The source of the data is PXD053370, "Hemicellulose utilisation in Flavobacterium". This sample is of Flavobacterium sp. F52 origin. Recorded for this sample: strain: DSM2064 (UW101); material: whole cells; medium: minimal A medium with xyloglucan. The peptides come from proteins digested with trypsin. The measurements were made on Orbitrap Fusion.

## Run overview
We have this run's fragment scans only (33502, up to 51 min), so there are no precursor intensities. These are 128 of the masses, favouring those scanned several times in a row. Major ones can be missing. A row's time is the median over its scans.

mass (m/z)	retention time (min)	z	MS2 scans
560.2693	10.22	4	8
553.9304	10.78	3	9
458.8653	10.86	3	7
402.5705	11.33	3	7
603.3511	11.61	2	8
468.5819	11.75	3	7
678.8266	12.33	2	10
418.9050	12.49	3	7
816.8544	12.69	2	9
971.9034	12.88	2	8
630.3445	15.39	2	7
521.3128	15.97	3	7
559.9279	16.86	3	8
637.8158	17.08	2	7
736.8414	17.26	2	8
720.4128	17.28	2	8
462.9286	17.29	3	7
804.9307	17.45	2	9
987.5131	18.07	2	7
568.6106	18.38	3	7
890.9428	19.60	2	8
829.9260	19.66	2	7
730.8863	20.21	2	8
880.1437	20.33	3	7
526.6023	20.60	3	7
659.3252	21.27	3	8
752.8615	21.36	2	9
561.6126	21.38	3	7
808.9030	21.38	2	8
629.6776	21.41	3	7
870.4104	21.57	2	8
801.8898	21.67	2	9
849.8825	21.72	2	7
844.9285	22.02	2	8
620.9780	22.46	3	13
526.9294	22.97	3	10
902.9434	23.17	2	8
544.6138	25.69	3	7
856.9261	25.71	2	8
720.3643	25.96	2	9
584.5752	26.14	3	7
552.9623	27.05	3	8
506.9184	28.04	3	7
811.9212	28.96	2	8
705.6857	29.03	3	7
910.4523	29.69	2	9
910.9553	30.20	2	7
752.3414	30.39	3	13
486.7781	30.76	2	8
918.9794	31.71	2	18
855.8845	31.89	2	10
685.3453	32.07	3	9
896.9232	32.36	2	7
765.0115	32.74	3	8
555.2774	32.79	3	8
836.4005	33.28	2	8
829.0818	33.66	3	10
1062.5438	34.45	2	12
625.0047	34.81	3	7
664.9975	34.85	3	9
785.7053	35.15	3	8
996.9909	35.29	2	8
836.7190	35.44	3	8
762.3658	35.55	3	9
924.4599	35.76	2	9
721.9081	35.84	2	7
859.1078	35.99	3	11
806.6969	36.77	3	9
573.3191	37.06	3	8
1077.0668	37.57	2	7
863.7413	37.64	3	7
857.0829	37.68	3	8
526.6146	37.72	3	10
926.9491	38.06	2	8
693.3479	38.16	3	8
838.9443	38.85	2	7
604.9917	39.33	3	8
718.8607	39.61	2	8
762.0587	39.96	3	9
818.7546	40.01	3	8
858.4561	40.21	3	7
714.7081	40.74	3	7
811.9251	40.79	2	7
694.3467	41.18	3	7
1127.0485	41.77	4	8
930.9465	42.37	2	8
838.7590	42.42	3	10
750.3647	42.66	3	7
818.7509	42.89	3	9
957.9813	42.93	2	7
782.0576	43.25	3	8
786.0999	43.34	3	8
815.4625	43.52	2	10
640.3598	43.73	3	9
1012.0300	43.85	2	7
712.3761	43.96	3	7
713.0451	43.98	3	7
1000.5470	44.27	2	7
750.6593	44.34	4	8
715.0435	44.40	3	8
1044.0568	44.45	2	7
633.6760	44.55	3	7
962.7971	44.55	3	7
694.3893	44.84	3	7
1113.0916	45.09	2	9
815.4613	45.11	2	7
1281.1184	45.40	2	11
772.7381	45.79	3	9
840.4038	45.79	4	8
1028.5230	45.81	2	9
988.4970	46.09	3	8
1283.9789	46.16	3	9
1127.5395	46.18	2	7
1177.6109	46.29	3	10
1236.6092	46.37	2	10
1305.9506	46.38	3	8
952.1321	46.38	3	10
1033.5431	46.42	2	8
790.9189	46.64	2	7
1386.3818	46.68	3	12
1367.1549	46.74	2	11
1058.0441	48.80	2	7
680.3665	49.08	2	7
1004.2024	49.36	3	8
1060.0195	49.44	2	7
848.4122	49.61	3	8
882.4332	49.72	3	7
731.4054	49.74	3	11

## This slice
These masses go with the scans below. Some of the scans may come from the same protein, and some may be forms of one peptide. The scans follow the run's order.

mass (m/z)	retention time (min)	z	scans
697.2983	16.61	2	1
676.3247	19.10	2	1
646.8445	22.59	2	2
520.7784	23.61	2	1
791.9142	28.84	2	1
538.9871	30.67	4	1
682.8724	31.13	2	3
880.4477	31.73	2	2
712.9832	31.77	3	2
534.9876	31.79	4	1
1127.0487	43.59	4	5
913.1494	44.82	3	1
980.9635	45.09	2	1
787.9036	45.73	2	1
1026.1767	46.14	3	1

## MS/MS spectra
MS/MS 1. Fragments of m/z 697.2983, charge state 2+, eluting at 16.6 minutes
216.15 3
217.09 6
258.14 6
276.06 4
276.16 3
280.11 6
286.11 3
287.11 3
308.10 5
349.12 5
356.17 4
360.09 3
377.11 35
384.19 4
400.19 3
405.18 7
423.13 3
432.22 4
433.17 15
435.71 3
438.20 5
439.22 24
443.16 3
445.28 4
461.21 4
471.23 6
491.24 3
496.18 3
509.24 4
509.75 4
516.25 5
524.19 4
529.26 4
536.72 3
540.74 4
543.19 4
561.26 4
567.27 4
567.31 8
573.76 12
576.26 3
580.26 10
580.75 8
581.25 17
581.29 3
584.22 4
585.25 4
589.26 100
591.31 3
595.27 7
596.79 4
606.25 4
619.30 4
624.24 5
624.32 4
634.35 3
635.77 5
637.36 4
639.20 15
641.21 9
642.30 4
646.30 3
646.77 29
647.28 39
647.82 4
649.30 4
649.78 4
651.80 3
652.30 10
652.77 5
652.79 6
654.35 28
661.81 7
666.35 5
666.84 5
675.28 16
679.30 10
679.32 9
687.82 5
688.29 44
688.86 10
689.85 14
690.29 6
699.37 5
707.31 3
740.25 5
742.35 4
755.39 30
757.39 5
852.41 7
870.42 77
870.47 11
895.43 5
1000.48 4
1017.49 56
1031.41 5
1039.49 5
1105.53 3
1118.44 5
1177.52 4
Sequence: TDC[+57.0215]FDTSKYEK [very high]
Labelled peaks: 258.14 -> y2-H2O, 276.06 -> internal DC[+57.0215], 276.16 -> y2, 280.11 -> internal C[+57.0215]F-CO, 308.10 -> internal C[+57.0215]F, 349.12 -> a3, 377.11 -> b3, 423.13 -> internal DC[+57.0215]F, 435.71 -> y7^2, 439.22 -> y3, 509.24 -> y8^2, 567.31 -> y4, 580.26 -> y9-H2O^2, 580.75 -> y9-NH3^2, 589.26 -> y9^2, 624.24 -> b10^2, 639.20 -> b5, 646.77 -> y10^2, 647.28 -> y10^2 iso1, 654.35 -> y5, 688.29 -> precursor-H2O^2, 740.25 -> b6, 755.39 -> y6, 852.41 -> y7-H2O, 870.42 -> y7, 1017.49 -> y8, 1118.44 -> b9, 1177.52 -> y9

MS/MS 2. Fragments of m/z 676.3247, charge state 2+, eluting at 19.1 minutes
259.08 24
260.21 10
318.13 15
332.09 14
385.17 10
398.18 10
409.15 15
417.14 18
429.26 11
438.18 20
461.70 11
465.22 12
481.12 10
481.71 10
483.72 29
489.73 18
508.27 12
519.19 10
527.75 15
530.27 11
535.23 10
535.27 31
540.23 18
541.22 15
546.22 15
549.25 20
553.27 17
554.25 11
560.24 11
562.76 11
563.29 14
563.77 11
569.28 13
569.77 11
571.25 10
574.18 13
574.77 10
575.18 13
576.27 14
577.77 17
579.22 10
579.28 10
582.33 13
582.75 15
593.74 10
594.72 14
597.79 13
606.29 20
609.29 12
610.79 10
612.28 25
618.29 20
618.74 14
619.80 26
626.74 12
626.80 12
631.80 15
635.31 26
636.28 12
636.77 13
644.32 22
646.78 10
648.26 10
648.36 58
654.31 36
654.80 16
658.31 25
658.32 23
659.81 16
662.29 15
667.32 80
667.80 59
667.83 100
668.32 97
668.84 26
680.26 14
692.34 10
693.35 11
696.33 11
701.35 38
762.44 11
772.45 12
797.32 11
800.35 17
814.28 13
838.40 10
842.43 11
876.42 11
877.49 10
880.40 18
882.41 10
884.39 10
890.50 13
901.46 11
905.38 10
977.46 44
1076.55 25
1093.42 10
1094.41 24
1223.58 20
Sequence: QM[+15.9949]GEEIITDTAK [high]
Labelled peaks: 535.27 -> y5, 574.18 -> b5-NH3, 648.36 -> y6, 667.32 -> precursor-H2O^2, 667.83 -> precursor-H2O^2 iso1, 800.35 -> b7-NH3, 1076.55 -> y10, 1223.58 -> y11

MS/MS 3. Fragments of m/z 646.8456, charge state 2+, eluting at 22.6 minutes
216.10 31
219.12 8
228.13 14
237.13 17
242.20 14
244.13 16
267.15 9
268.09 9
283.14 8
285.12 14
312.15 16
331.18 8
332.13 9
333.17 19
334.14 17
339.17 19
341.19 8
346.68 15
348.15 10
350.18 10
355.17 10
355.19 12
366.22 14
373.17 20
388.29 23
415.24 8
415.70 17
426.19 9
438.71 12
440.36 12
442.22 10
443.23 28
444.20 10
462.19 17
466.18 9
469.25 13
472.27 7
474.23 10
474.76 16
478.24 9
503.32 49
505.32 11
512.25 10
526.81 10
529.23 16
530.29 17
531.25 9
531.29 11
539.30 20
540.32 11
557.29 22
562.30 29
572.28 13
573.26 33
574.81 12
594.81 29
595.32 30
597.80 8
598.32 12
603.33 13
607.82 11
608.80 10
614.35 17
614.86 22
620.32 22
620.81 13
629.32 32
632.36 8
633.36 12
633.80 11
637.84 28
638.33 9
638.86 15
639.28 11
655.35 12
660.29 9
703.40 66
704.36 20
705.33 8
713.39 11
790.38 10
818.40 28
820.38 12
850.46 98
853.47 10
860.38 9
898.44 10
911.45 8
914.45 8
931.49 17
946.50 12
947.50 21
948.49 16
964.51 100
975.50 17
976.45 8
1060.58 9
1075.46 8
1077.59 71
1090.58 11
Sequence: SQLNFAEDKIK [very high]
Labelled peaks: 228.13 -> internal LN, 244.13 -> internal DK, 312.15 -> b3-NH3, 348.15 -> internal FAE, 373.17 -> internal EDK, 388.29 -> y3, 426.19 -> b4-NH3, 443.23 -> b4, 462.19 -> internal NFAE, 503.32 -> y4, 530.29 -> y9-H2O^2, 539.30 -> y9^2, 572.28 -> b5-H2O, 573.26 -> b5-NH3, 594.81 -> y10-NH3^2, 595.32 -> y10-NH3^2 iso1, 603.33 -> y10^2, 614.35 -> y5-H2O, 632.36 -> y5, 637.84 -> precursor-H2O^2, 638.33 -> precursor-NH3^2, 703.40 -> y6, 790.38 -> b7, 850.46 -> y7, 946.50 -> y8-H2O, 947.50 -> y8-NH3, 964.51 -> y8, 1060.58 -> y9-NH3, 1077.59 -> y9

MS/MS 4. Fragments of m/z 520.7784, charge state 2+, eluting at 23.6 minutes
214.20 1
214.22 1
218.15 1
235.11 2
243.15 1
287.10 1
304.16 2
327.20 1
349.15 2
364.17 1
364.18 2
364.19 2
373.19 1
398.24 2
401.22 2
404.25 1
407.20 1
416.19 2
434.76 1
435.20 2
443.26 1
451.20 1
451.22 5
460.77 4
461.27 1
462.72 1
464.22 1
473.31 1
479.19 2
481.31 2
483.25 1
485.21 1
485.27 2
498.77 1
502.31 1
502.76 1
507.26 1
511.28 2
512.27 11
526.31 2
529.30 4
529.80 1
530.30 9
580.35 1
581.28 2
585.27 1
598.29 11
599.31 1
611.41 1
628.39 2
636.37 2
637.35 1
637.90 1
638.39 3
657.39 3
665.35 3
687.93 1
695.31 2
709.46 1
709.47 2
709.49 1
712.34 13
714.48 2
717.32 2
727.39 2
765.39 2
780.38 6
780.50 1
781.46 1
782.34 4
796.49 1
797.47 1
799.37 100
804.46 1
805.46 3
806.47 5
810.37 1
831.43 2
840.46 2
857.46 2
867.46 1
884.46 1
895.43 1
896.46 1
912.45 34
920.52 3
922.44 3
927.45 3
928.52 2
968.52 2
Sequence: KISNFFER [very high]
Labelled peaks: 304.16 -> y2, 349.15 -> internal SNF, 443.26 -> b4, 451.22 -> y3, 598.29 -> y4, 695.31 -> y5-NH3, 712.34 -> y5, 782.34 -> y6-NH3, 799.37 -> y6, 895.43 -> y7-NH3, 912.45 -> y7

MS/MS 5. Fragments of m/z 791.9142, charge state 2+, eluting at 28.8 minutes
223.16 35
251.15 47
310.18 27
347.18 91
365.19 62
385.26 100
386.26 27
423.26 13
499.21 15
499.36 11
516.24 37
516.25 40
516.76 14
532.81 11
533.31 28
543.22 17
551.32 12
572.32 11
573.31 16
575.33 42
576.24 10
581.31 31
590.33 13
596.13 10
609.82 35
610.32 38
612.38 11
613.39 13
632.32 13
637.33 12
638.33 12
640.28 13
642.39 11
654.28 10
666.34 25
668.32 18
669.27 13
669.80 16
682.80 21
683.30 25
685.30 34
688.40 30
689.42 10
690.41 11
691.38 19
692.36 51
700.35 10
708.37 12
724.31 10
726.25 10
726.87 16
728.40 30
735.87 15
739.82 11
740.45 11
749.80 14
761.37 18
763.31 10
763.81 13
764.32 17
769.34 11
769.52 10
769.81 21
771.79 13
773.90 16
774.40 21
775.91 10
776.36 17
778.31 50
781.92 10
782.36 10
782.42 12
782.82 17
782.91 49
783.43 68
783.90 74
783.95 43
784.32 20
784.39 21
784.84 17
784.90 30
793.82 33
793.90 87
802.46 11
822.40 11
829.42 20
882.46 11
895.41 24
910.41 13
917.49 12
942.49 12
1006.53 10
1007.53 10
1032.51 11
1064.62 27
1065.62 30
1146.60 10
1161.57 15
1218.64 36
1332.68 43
Sequence: HINPLLNDDQLYK [very high]
Labelled peaks: 223.16 -> a2, 251.15 -> b2, 310.18 -> y2, 347.18 -> b3-H2O, 365.19 -> b3, 423.26 -> y3, 516.76 -> b9^2, 551.32 -> y4, 575.33 -> b5, 609.82 -> y10^2, 610.32 -> y10^2 iso1, 637.33 -> b11^2, 666.34 -> y5, 688.40 -> b6, 782.91 -> precursor-H2O^2, 802.46 -> b7, 895.41 -> y7, 917.49 -> b8, 1032.51 -> b9, 1218.64 -> y10, 1332.68 -> y11
Probable co-eluting peptide: LSSNNPNLQNIPIR, 2+, precursor 790.43. Ions: 385.26 -> y3, 516.24 -> b5, 612.38 -> y5, 1064.62 -> y9

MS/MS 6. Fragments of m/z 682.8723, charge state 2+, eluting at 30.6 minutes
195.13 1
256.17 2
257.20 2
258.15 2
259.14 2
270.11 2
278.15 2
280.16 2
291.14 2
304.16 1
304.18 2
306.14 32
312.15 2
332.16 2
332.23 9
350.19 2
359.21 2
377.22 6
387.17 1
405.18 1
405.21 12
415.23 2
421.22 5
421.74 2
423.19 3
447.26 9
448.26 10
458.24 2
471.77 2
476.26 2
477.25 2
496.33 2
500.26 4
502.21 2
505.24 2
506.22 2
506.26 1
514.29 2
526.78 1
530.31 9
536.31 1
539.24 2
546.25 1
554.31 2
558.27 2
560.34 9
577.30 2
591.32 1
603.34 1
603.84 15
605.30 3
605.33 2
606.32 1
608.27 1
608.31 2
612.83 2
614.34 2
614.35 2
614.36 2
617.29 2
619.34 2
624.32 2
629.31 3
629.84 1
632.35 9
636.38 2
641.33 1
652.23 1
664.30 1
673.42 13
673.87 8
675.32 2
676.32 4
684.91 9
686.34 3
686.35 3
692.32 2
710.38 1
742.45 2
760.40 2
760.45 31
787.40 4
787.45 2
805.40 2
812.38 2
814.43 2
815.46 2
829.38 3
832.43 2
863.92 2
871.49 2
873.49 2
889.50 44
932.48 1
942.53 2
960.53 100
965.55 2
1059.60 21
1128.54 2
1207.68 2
Sequence: TGFVAESLLDGKK [high]; alternatively TGFVAESLIDGKK [very low]
Protein: Uncharacterized protein (NU08_3981, A0A444VUC4, Flavobacterium anhuiense)
Labelled peaks, taking the likeliest candidate: 257.20 -> y2-H2O, 278.15 -> a3, 306.14 -> b3, 332.23 -> y3, 405.21 -> b4, 447.26 -> y4, 448.26 -> a5, 458.24 -> b5-H2O, 471.77 -> y9-H2O^2, 476.26 -> b5, 530.31 -> y10^2, 560.34 -> y5, 577.30 -> a6, 603.84 -> y11^2, 605.30 -> b6, 632.35 -> y12^2, 673.42 -> y6, 673.87 -> precursor-H2O^2, 692.32 -> b7, 742.45 -> y7-H2O, 760.45 -> y7, 787.40 -> b8-H2O, 805.40 -> b8, 871.49 -> y8-H2O, 889.50 -> y8, 942.53 -> y9-H2O, 960.53 -> y9, 1059.60 -> y10

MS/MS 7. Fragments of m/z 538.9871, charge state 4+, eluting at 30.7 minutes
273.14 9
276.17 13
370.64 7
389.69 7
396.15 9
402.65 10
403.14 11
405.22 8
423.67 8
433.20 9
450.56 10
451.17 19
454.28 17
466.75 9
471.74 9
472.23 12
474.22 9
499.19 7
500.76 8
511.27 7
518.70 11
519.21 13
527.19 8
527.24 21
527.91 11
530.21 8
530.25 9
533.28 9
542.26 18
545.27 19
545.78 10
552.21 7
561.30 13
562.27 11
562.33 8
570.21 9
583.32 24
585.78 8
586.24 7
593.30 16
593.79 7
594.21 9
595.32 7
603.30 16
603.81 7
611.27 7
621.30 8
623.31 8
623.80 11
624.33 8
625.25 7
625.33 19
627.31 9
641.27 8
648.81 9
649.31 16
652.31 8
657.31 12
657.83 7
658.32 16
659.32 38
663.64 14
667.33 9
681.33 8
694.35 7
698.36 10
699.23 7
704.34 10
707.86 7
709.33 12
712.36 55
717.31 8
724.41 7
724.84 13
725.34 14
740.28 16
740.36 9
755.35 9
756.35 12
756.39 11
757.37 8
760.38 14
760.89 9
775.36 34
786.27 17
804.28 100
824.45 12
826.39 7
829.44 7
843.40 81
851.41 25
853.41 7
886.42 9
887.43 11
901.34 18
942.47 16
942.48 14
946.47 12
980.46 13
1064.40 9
Sequence: SM[+15.9949]THTDDPYFVMEEHLGK [very high]
Labelled peaks: 396.15 -> internal EEH, 402.65 -> b7^2, 403.14 -> b7^2 iso1, 450.56 -> y11^3, 451.17 -> b8^2, 454.28 -> y4, 471.74 -> y8^2, 527.19 -> internal MEEH, 527.24 -> y13^3, 545.27 -> y9^2, 583.32 -> y5, 625.25 -> b6-CH4SO, 694.35 -> y6-H2O, 712.36 -> y6, 740.28 -> b7-CH4SO, 786.27 -> b7-H2O, 804.28 -> b7, 843.40 -> y7, 901.34 -> b8, 942.47 -> y8, 1064.40 -> b9

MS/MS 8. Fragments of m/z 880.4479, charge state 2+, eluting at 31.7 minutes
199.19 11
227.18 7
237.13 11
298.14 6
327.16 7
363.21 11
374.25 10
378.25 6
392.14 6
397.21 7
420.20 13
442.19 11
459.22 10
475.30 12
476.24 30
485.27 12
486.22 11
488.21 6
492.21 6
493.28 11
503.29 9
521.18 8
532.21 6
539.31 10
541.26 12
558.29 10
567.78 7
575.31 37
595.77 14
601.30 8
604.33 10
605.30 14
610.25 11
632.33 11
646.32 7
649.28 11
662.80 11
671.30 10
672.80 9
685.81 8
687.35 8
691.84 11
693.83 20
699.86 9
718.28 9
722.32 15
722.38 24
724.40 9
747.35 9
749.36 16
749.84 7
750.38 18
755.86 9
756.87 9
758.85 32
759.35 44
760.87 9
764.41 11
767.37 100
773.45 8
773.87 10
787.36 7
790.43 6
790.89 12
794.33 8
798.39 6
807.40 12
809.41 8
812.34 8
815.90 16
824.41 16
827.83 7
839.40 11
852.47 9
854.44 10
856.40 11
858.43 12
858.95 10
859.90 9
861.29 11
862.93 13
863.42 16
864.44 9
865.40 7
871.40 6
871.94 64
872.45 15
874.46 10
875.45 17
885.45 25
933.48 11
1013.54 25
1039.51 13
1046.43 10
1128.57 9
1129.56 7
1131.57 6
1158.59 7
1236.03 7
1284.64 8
Sequence: IIFEEDKYFVNNTK [very high]
Labelled peaks: 227.18 -> b2, 374.25 -> b3, 459.22 -> y4-NH3, 476.24 -> y4, 485.27 -> b4-H2O, 503.29 -> b4, 558.29 -> y5-NH3, 575.31 -> y5, 604.33 -> a5, 632.33 -> b5, 693.83 -> y11^2, 699.86 -> b11^2, 722.38 -> y6, 747.35 -> b6, 756.87 -> b12^2, 758.85 -> y12-NH3^2, 767.37 -> y12^2, 798.39 -> b13-H2O^2, 807.40 -> b13^2, 858.43 -> b7-NH3, 871.94 -> precursor-NH3^2, 875.45 -> b7, 885.45 -> y7, 1013.54 -> y8, 1128.57 -> y9, 1284.64 -> b10

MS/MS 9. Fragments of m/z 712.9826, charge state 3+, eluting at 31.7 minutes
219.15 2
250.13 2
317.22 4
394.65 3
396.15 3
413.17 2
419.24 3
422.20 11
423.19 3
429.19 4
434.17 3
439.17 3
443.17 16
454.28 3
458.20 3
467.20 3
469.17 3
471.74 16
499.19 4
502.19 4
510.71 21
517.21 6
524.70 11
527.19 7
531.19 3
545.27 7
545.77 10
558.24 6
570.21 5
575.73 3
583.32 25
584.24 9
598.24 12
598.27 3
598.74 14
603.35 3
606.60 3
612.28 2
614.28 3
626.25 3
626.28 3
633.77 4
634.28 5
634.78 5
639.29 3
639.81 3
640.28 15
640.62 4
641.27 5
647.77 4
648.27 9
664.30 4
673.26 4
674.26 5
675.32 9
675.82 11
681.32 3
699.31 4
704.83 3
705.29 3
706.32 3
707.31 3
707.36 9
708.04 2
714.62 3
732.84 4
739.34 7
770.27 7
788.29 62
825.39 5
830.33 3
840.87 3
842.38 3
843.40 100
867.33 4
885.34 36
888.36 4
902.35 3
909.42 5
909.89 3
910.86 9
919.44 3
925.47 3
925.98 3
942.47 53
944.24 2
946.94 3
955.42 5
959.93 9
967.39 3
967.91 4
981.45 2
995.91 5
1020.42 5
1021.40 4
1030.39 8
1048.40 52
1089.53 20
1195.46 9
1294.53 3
Compared with scan 7, this peptide measures about 15.99 Da lighter. Recurring here: scan 7's y4, y5, y7, y8, y8^2 and y9^2. Shifted by that mass, divided by the ion's charge: that scan's b7 to 788.29, b7^2 to 394.65, b8 to 885.34, b8^2 to 443.17, b9 to 1048.40.
Sequence: SMTHTDDPYFVMEEHLGK [very high]
Labelled peaks: 317.22 -> y3, 394.65 -> b7^2, 422.20 -> y7^2, 434.17 -> b8-H2O^2, 439.17 -> b4-H2O, 443.17 -> b8^2, 454.28 -> y4, 469.17 -> internal HTDD, 471.74 -> y8^2, 524.70 -> b9^2, 527.19 -> internal MEEH, 545.27 -> y9^2, 558.24 -> b5, 583.32 -> y5, 598.24 -> b10^2, 598.74 -> b10^2 iso1, 606.60 -> y15^3, 647.77 -> b11^2, 673.26 -> b6, 675.32 -> y11^2, 675.82 -> y11^2 iso1, 707.31 -> precursor-NH3^3, 732.84 -> y12^2, 770.27 -> b7-H2O, 788.29 -> b7, 825.39 -> y7-H2O, 840.87 -> y14^2, 843.40 -> y7, 867.33 -> b8-H2O, 885.34 -> b8, 909.42 -> y15^2, 910.86 -> b15^2, 942.47 -> y8, 959.93 -> y16^2, 967.39 -> b16^2, 995.91 -> b17^2, 1030.39 -> b9-H2O, 1048.40 -> b9, 1089.53 -> y9, 1195.46 -> b10, 1294.53 -> b11

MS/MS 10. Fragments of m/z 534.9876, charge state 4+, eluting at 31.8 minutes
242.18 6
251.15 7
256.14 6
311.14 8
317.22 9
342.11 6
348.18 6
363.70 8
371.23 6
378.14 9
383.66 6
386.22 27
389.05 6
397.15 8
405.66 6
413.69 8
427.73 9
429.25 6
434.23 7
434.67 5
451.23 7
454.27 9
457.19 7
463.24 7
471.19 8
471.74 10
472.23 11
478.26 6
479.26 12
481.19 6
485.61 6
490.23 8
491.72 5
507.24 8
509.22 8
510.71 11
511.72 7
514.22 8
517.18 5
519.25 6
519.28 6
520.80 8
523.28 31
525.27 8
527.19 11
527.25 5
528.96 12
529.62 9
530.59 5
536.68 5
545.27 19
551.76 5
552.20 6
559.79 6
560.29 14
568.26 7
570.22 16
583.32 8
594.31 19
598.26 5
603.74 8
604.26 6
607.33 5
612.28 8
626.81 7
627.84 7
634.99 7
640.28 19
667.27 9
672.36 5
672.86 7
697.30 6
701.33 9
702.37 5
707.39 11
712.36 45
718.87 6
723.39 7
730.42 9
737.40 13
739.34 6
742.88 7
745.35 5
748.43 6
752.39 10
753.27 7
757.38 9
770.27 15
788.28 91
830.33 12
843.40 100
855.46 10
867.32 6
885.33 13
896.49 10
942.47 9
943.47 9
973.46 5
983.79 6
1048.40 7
Same neutral mass as scan 9, at another charge and at about the same time. Shared peaks include scan 9's b9, y3, y4, y5, y7, y8, y8^2 and y9^2.
Sequence: SMTHTDDPYFVMEEHLGK [very high]
Labelled peaks: 317.22 -> y3, 348.18 -> y6-NH3^2, 413.69 -> y7-NH3^2, 454.27 -> y4, 457.19 -> b4, 471.74 -> y8^2, 527.25 -> y13^3, 545.27 -> y9^2, 583.32 -> y5, 626.81 -> y10^2, 712.36 -> y6, 770.27 -> b7-H2O, 788.28 -> b7, 843.40 -> y7, 867.32 -> b8-H2O, 885.33 -> b8, 942.47 -> y8, 943.47 -> y8 iso1, 1048.40 -> b9

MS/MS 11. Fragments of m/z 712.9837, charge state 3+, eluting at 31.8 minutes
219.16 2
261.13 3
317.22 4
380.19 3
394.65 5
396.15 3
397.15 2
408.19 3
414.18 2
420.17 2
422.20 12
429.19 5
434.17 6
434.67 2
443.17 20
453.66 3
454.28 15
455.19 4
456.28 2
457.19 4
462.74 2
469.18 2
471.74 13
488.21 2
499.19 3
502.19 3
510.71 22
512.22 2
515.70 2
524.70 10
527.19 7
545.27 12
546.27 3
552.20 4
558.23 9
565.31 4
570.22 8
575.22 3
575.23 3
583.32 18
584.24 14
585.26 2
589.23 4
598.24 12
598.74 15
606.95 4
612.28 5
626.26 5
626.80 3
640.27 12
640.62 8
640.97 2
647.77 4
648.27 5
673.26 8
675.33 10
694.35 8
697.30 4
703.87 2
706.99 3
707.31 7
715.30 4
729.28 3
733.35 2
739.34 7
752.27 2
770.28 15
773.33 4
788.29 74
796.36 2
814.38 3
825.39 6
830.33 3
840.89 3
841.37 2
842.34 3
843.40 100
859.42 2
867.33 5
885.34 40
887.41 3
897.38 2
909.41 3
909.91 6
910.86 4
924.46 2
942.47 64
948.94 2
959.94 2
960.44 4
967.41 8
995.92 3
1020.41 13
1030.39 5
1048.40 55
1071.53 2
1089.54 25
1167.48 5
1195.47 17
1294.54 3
Same precursor as scan 9 and at about the same time. Recurring here: that scan's y8, y8^2, y9, y9^2, y11^2, y14^2, y15^2 and y16^2.
Sequence: SMTHTDDPYFVMEEHLGK [very high]
Labelled peaks: 261.13 -> internal PY, 317.22 -> y3, 380.19 -> internal EHL, 394.65 -> b7^2, 408.19 -> internal PYF, 422.20 -> y7^2, 429.19 -> a4, 434.17 -> b8-H2O^2, 443.17 -> b8^2, 454.28 -> y4, 455.19 -> internal THTD, 457.19 -> b4, 471.74 -> y8^2, 515.70 -> b9-H2O^2, 524.70 -> b9^2, 527.19 -> internal MEEH, 545.27 -> y9^2, 558.23 -> b5, 565.31 -> y5-H2O, 583.32 -> y5, 589.23 -> b10-H2O^2, 598.24 -> b10^2, 598.74 -> b10^2 iso1, 626.80 -> y10^2, 647.77 -> b11^2, 648.27 -> b11^2 iso1, 673.26 -> b6, 675.33 -> y11^2, 694.35 -> y6-H2O, 706.99 -> precursor-H2O^3, 707.31 -> precursor-NH3^3, 770.28 -> b7-H2O, 788.29 -> b7, 825.39 -> y7-H2O, 840.89 -> y14^2, 842.34 -> b14^2, 843.40 -> y7, 867.33 -> b8-H2O, 885.34 -> b8, 909.41 -> y15^2, 909.91 -> y15^2 iso1, 910.86 -> b15^2, 924.46 -> y8-H2O, 942.47 -> y8, 959.94 -> y16^2, 960.44 -> y16^2 iso1, 967.41 -> b16^2, 995.92 -> b17^2, 1020.41 -> a9, 1030.39 -> b9-H2O, 1048.40 -> b9, 1071.53 -> y9-H2O, 1089.54 -> y9, 1167.48 -> a10, 1195.47 -> b10, 1294.54 -> b11

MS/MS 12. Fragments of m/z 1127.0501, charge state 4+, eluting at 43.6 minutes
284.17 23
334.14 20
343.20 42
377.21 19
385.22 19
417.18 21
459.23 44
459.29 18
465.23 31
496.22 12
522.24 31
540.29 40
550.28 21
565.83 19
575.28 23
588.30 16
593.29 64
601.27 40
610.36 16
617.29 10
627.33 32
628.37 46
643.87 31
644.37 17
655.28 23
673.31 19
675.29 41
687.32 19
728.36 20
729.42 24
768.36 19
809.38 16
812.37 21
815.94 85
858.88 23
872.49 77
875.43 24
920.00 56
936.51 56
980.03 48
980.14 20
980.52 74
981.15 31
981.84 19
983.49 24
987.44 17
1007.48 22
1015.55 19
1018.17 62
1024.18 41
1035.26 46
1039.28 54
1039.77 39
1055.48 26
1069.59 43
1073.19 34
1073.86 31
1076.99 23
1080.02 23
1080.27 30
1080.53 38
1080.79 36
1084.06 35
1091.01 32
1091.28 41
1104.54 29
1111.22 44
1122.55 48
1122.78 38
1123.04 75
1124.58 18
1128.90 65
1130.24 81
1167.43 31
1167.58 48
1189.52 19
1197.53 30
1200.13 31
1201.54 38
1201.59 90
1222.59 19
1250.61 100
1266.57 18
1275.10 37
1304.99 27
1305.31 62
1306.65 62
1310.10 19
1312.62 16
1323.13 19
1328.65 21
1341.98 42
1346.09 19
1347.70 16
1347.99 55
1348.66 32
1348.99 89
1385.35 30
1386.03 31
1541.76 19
Sequence: none found

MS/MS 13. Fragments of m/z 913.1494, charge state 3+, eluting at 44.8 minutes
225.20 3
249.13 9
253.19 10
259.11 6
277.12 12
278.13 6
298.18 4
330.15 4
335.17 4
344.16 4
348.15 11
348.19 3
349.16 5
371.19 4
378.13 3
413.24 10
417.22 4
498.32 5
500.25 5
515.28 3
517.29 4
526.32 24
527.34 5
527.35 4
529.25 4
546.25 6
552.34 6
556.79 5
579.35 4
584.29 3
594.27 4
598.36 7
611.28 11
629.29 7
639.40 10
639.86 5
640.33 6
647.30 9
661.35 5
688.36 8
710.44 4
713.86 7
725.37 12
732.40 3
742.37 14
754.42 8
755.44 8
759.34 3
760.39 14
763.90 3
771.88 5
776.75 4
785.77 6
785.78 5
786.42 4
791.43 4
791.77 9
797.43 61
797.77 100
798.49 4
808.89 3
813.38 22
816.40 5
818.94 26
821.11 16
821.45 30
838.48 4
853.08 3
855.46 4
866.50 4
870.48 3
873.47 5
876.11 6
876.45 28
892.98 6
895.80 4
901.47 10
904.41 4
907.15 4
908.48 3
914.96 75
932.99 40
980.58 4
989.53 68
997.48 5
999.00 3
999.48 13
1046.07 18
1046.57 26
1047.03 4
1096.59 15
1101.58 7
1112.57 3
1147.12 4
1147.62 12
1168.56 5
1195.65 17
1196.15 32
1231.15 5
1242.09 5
Sequence: EFAPTTIIIDPISNLISVGSEHEVR [very high]
Labelled peaks: 249.13 -> a2, 259.11 -> b2-H2O, 277.12 -> b2, 330.15 -> b3-H2O, 335.17 -> y5^2, 348.15 -> b3, 371.19 -> internal APTT, 413.24 -> internal PTTI, 500.25 -> y9^2, 526.32 -> internal PTTII, 546.25 -> b5, 556.79 -> y10^2, 629.29 -> b6-H2O, 639.40 -> internal PTTIII, 647.30 -> b6, 661.35 -> y12-H2O^2, 713.86 -> y13^2, 732.40 -> a7, 742.37 -> b7-H2O, 760.39 -> b7, 797.43 -> y22^3, 797.77 -> y22^3 iso1, 813.38 -> y7, 818.94 -> y15^2, 821.11 -> y23^3, 821.45 -> y23^3 iso1, 855.46 -> b8-H2O, 873.47 -> b8, 876.45 -> y16^2, 907.15 -> precursor-H2O^3, 932.99 -> y17^2, 989.53 -> y18^2, 999.48 -> y9, 1046.07 -> y19^2, 1046.57 -> y19^2 iso1, 1096.59 -> y20^2, 1101.58 -> b10, 1112.57 -> y10, 1147.12 -> y21^2, 1195.65 -> y22^2, 1196.15 -> y22^2 iso1, 1231.15 -> y23^2

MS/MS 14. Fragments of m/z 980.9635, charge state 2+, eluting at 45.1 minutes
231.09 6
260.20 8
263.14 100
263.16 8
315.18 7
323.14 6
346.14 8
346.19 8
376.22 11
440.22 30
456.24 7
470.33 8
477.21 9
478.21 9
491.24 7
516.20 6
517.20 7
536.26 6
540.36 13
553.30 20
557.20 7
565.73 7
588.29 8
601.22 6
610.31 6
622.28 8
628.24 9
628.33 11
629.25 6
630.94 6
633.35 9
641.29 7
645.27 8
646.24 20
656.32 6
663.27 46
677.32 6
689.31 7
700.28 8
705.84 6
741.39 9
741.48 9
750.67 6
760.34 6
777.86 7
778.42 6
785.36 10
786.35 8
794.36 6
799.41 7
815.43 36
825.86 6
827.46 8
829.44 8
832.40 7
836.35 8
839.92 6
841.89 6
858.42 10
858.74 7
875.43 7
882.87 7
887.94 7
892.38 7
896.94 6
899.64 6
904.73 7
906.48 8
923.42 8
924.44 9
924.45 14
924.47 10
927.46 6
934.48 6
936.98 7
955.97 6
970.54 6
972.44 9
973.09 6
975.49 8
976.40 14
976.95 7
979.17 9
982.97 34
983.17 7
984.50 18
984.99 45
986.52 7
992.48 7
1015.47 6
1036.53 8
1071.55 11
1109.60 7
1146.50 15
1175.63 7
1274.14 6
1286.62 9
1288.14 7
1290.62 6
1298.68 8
Sequence: NTNFDAPSEGLPINDLPF [high]
Labelled peaks: 263.14 -> y2, 376.22 -> y3, 440.22 -> internal PIND, 477.21 -> b4, 491.24 -> y4, 553.30 -> internal PINDL, 645.27 -> b6-H2O, 646.24 -> b6-NH3, 663.27 -> b6, 760.34 -> b7, 815.43 -> y7, 972.44 -> precursor-NH3^2, 976.40 -> b9, 1146.50 -> b11, 1298.68 -> y12

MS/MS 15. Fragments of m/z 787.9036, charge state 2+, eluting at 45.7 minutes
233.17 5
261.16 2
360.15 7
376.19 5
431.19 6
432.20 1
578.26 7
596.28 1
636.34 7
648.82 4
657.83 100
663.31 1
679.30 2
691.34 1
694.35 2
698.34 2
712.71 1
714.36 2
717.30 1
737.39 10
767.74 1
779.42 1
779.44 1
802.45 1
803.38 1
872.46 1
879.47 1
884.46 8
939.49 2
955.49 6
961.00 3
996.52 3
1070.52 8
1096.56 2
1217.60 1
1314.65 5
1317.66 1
Sequence: FIPFDAFTFLGGSR [very high]
Labelled peaks: 233.17 -> a2, 261.16 -> b2, 360.15 -> internal PFD, 376.19 -> y4, 431.19 -> internal PFDA, 578.26 -> internal PFDAF, 636.34 -> y6, 648.82 -> y12-H2O^2, 657.83 -> y12^2, 679.30 -> internal PFDAFT, 691.34 -> b6, 714.36 -> y13^2, 737.39 -> y7, 884.46 -> y8, 955.49 -> y9, 1070.52 -> y10, 1217.60 -> y11, 1314.65 -> y12

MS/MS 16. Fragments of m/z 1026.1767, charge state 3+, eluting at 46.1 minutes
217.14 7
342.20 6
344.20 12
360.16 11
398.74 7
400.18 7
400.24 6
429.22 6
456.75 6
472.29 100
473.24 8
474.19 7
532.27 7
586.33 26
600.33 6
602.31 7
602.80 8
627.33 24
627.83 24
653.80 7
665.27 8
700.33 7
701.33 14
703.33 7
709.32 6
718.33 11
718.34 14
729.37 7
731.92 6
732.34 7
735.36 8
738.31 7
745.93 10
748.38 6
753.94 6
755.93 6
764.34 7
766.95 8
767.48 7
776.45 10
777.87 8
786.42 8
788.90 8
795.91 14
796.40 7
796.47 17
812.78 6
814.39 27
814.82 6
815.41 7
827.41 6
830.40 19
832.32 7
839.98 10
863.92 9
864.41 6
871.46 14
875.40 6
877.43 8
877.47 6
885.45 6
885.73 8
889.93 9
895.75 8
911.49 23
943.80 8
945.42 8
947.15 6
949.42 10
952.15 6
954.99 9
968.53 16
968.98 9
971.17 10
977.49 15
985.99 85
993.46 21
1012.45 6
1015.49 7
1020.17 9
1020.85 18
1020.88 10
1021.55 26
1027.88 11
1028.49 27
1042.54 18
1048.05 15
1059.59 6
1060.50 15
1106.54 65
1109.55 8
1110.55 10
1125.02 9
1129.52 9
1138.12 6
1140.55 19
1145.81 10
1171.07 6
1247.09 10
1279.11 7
Sequence: MVELLDEYIPFVTGSEINDDPLNPISR [very high]
Labelled peaks: 360.16 -> b3, 398.74 -> y7^2, 472.29 -> y4, 473.24 -> b4, 586.33 -> b5, 627.33 -> y11^2, 627.83 -> y11^2 iso1, 735.36 -> y13^2, 796.47 -> y7, 814.39 -> y15^2, 830.40 -> b7, 863.92 -> y16^2, 911.49 -> y8, 977.49 -> y18-NH3^2, 985.99 -> y18^2, 993.46 -> b8, 1020.17 -> precursor-H2O^3, 1042.54 -> y19^2, 1106.54 -> b9, 1140.55 -> y10

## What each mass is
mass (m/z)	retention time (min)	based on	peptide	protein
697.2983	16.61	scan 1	TDC[+57.0215]FDTSKYEK	-
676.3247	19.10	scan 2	QM[+15.9949]GEEIITDTAK	-
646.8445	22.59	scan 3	SQLNFAEDKIK	-
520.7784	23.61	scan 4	KISNFFER	-
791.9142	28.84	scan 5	HINPLLNDDQLYK	-
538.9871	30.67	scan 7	SM[+15.9949]THTDDPYFVMEEHLGK	-
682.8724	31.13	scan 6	TGFVAESLLDGKK	Uncharacterized protein (A0A444VUC4)
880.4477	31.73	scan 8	IIFEEDKYFVNNTK	-
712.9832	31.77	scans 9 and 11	SMTHTDDPYFVMEEHLGK	-
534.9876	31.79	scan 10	SMTHTDDPYFVMEEHLGK	-
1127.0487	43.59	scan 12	unknown	-
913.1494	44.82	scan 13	EFAPTTIIIDPISNLISVGSEHEVR	-
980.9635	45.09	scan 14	NTNFDAPSEGLPINDLPF	-
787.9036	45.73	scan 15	FIPFDAFTFLGGSR	-
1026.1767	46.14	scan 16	MVELLDEYIPFVTGSEINDDPLNPISR	-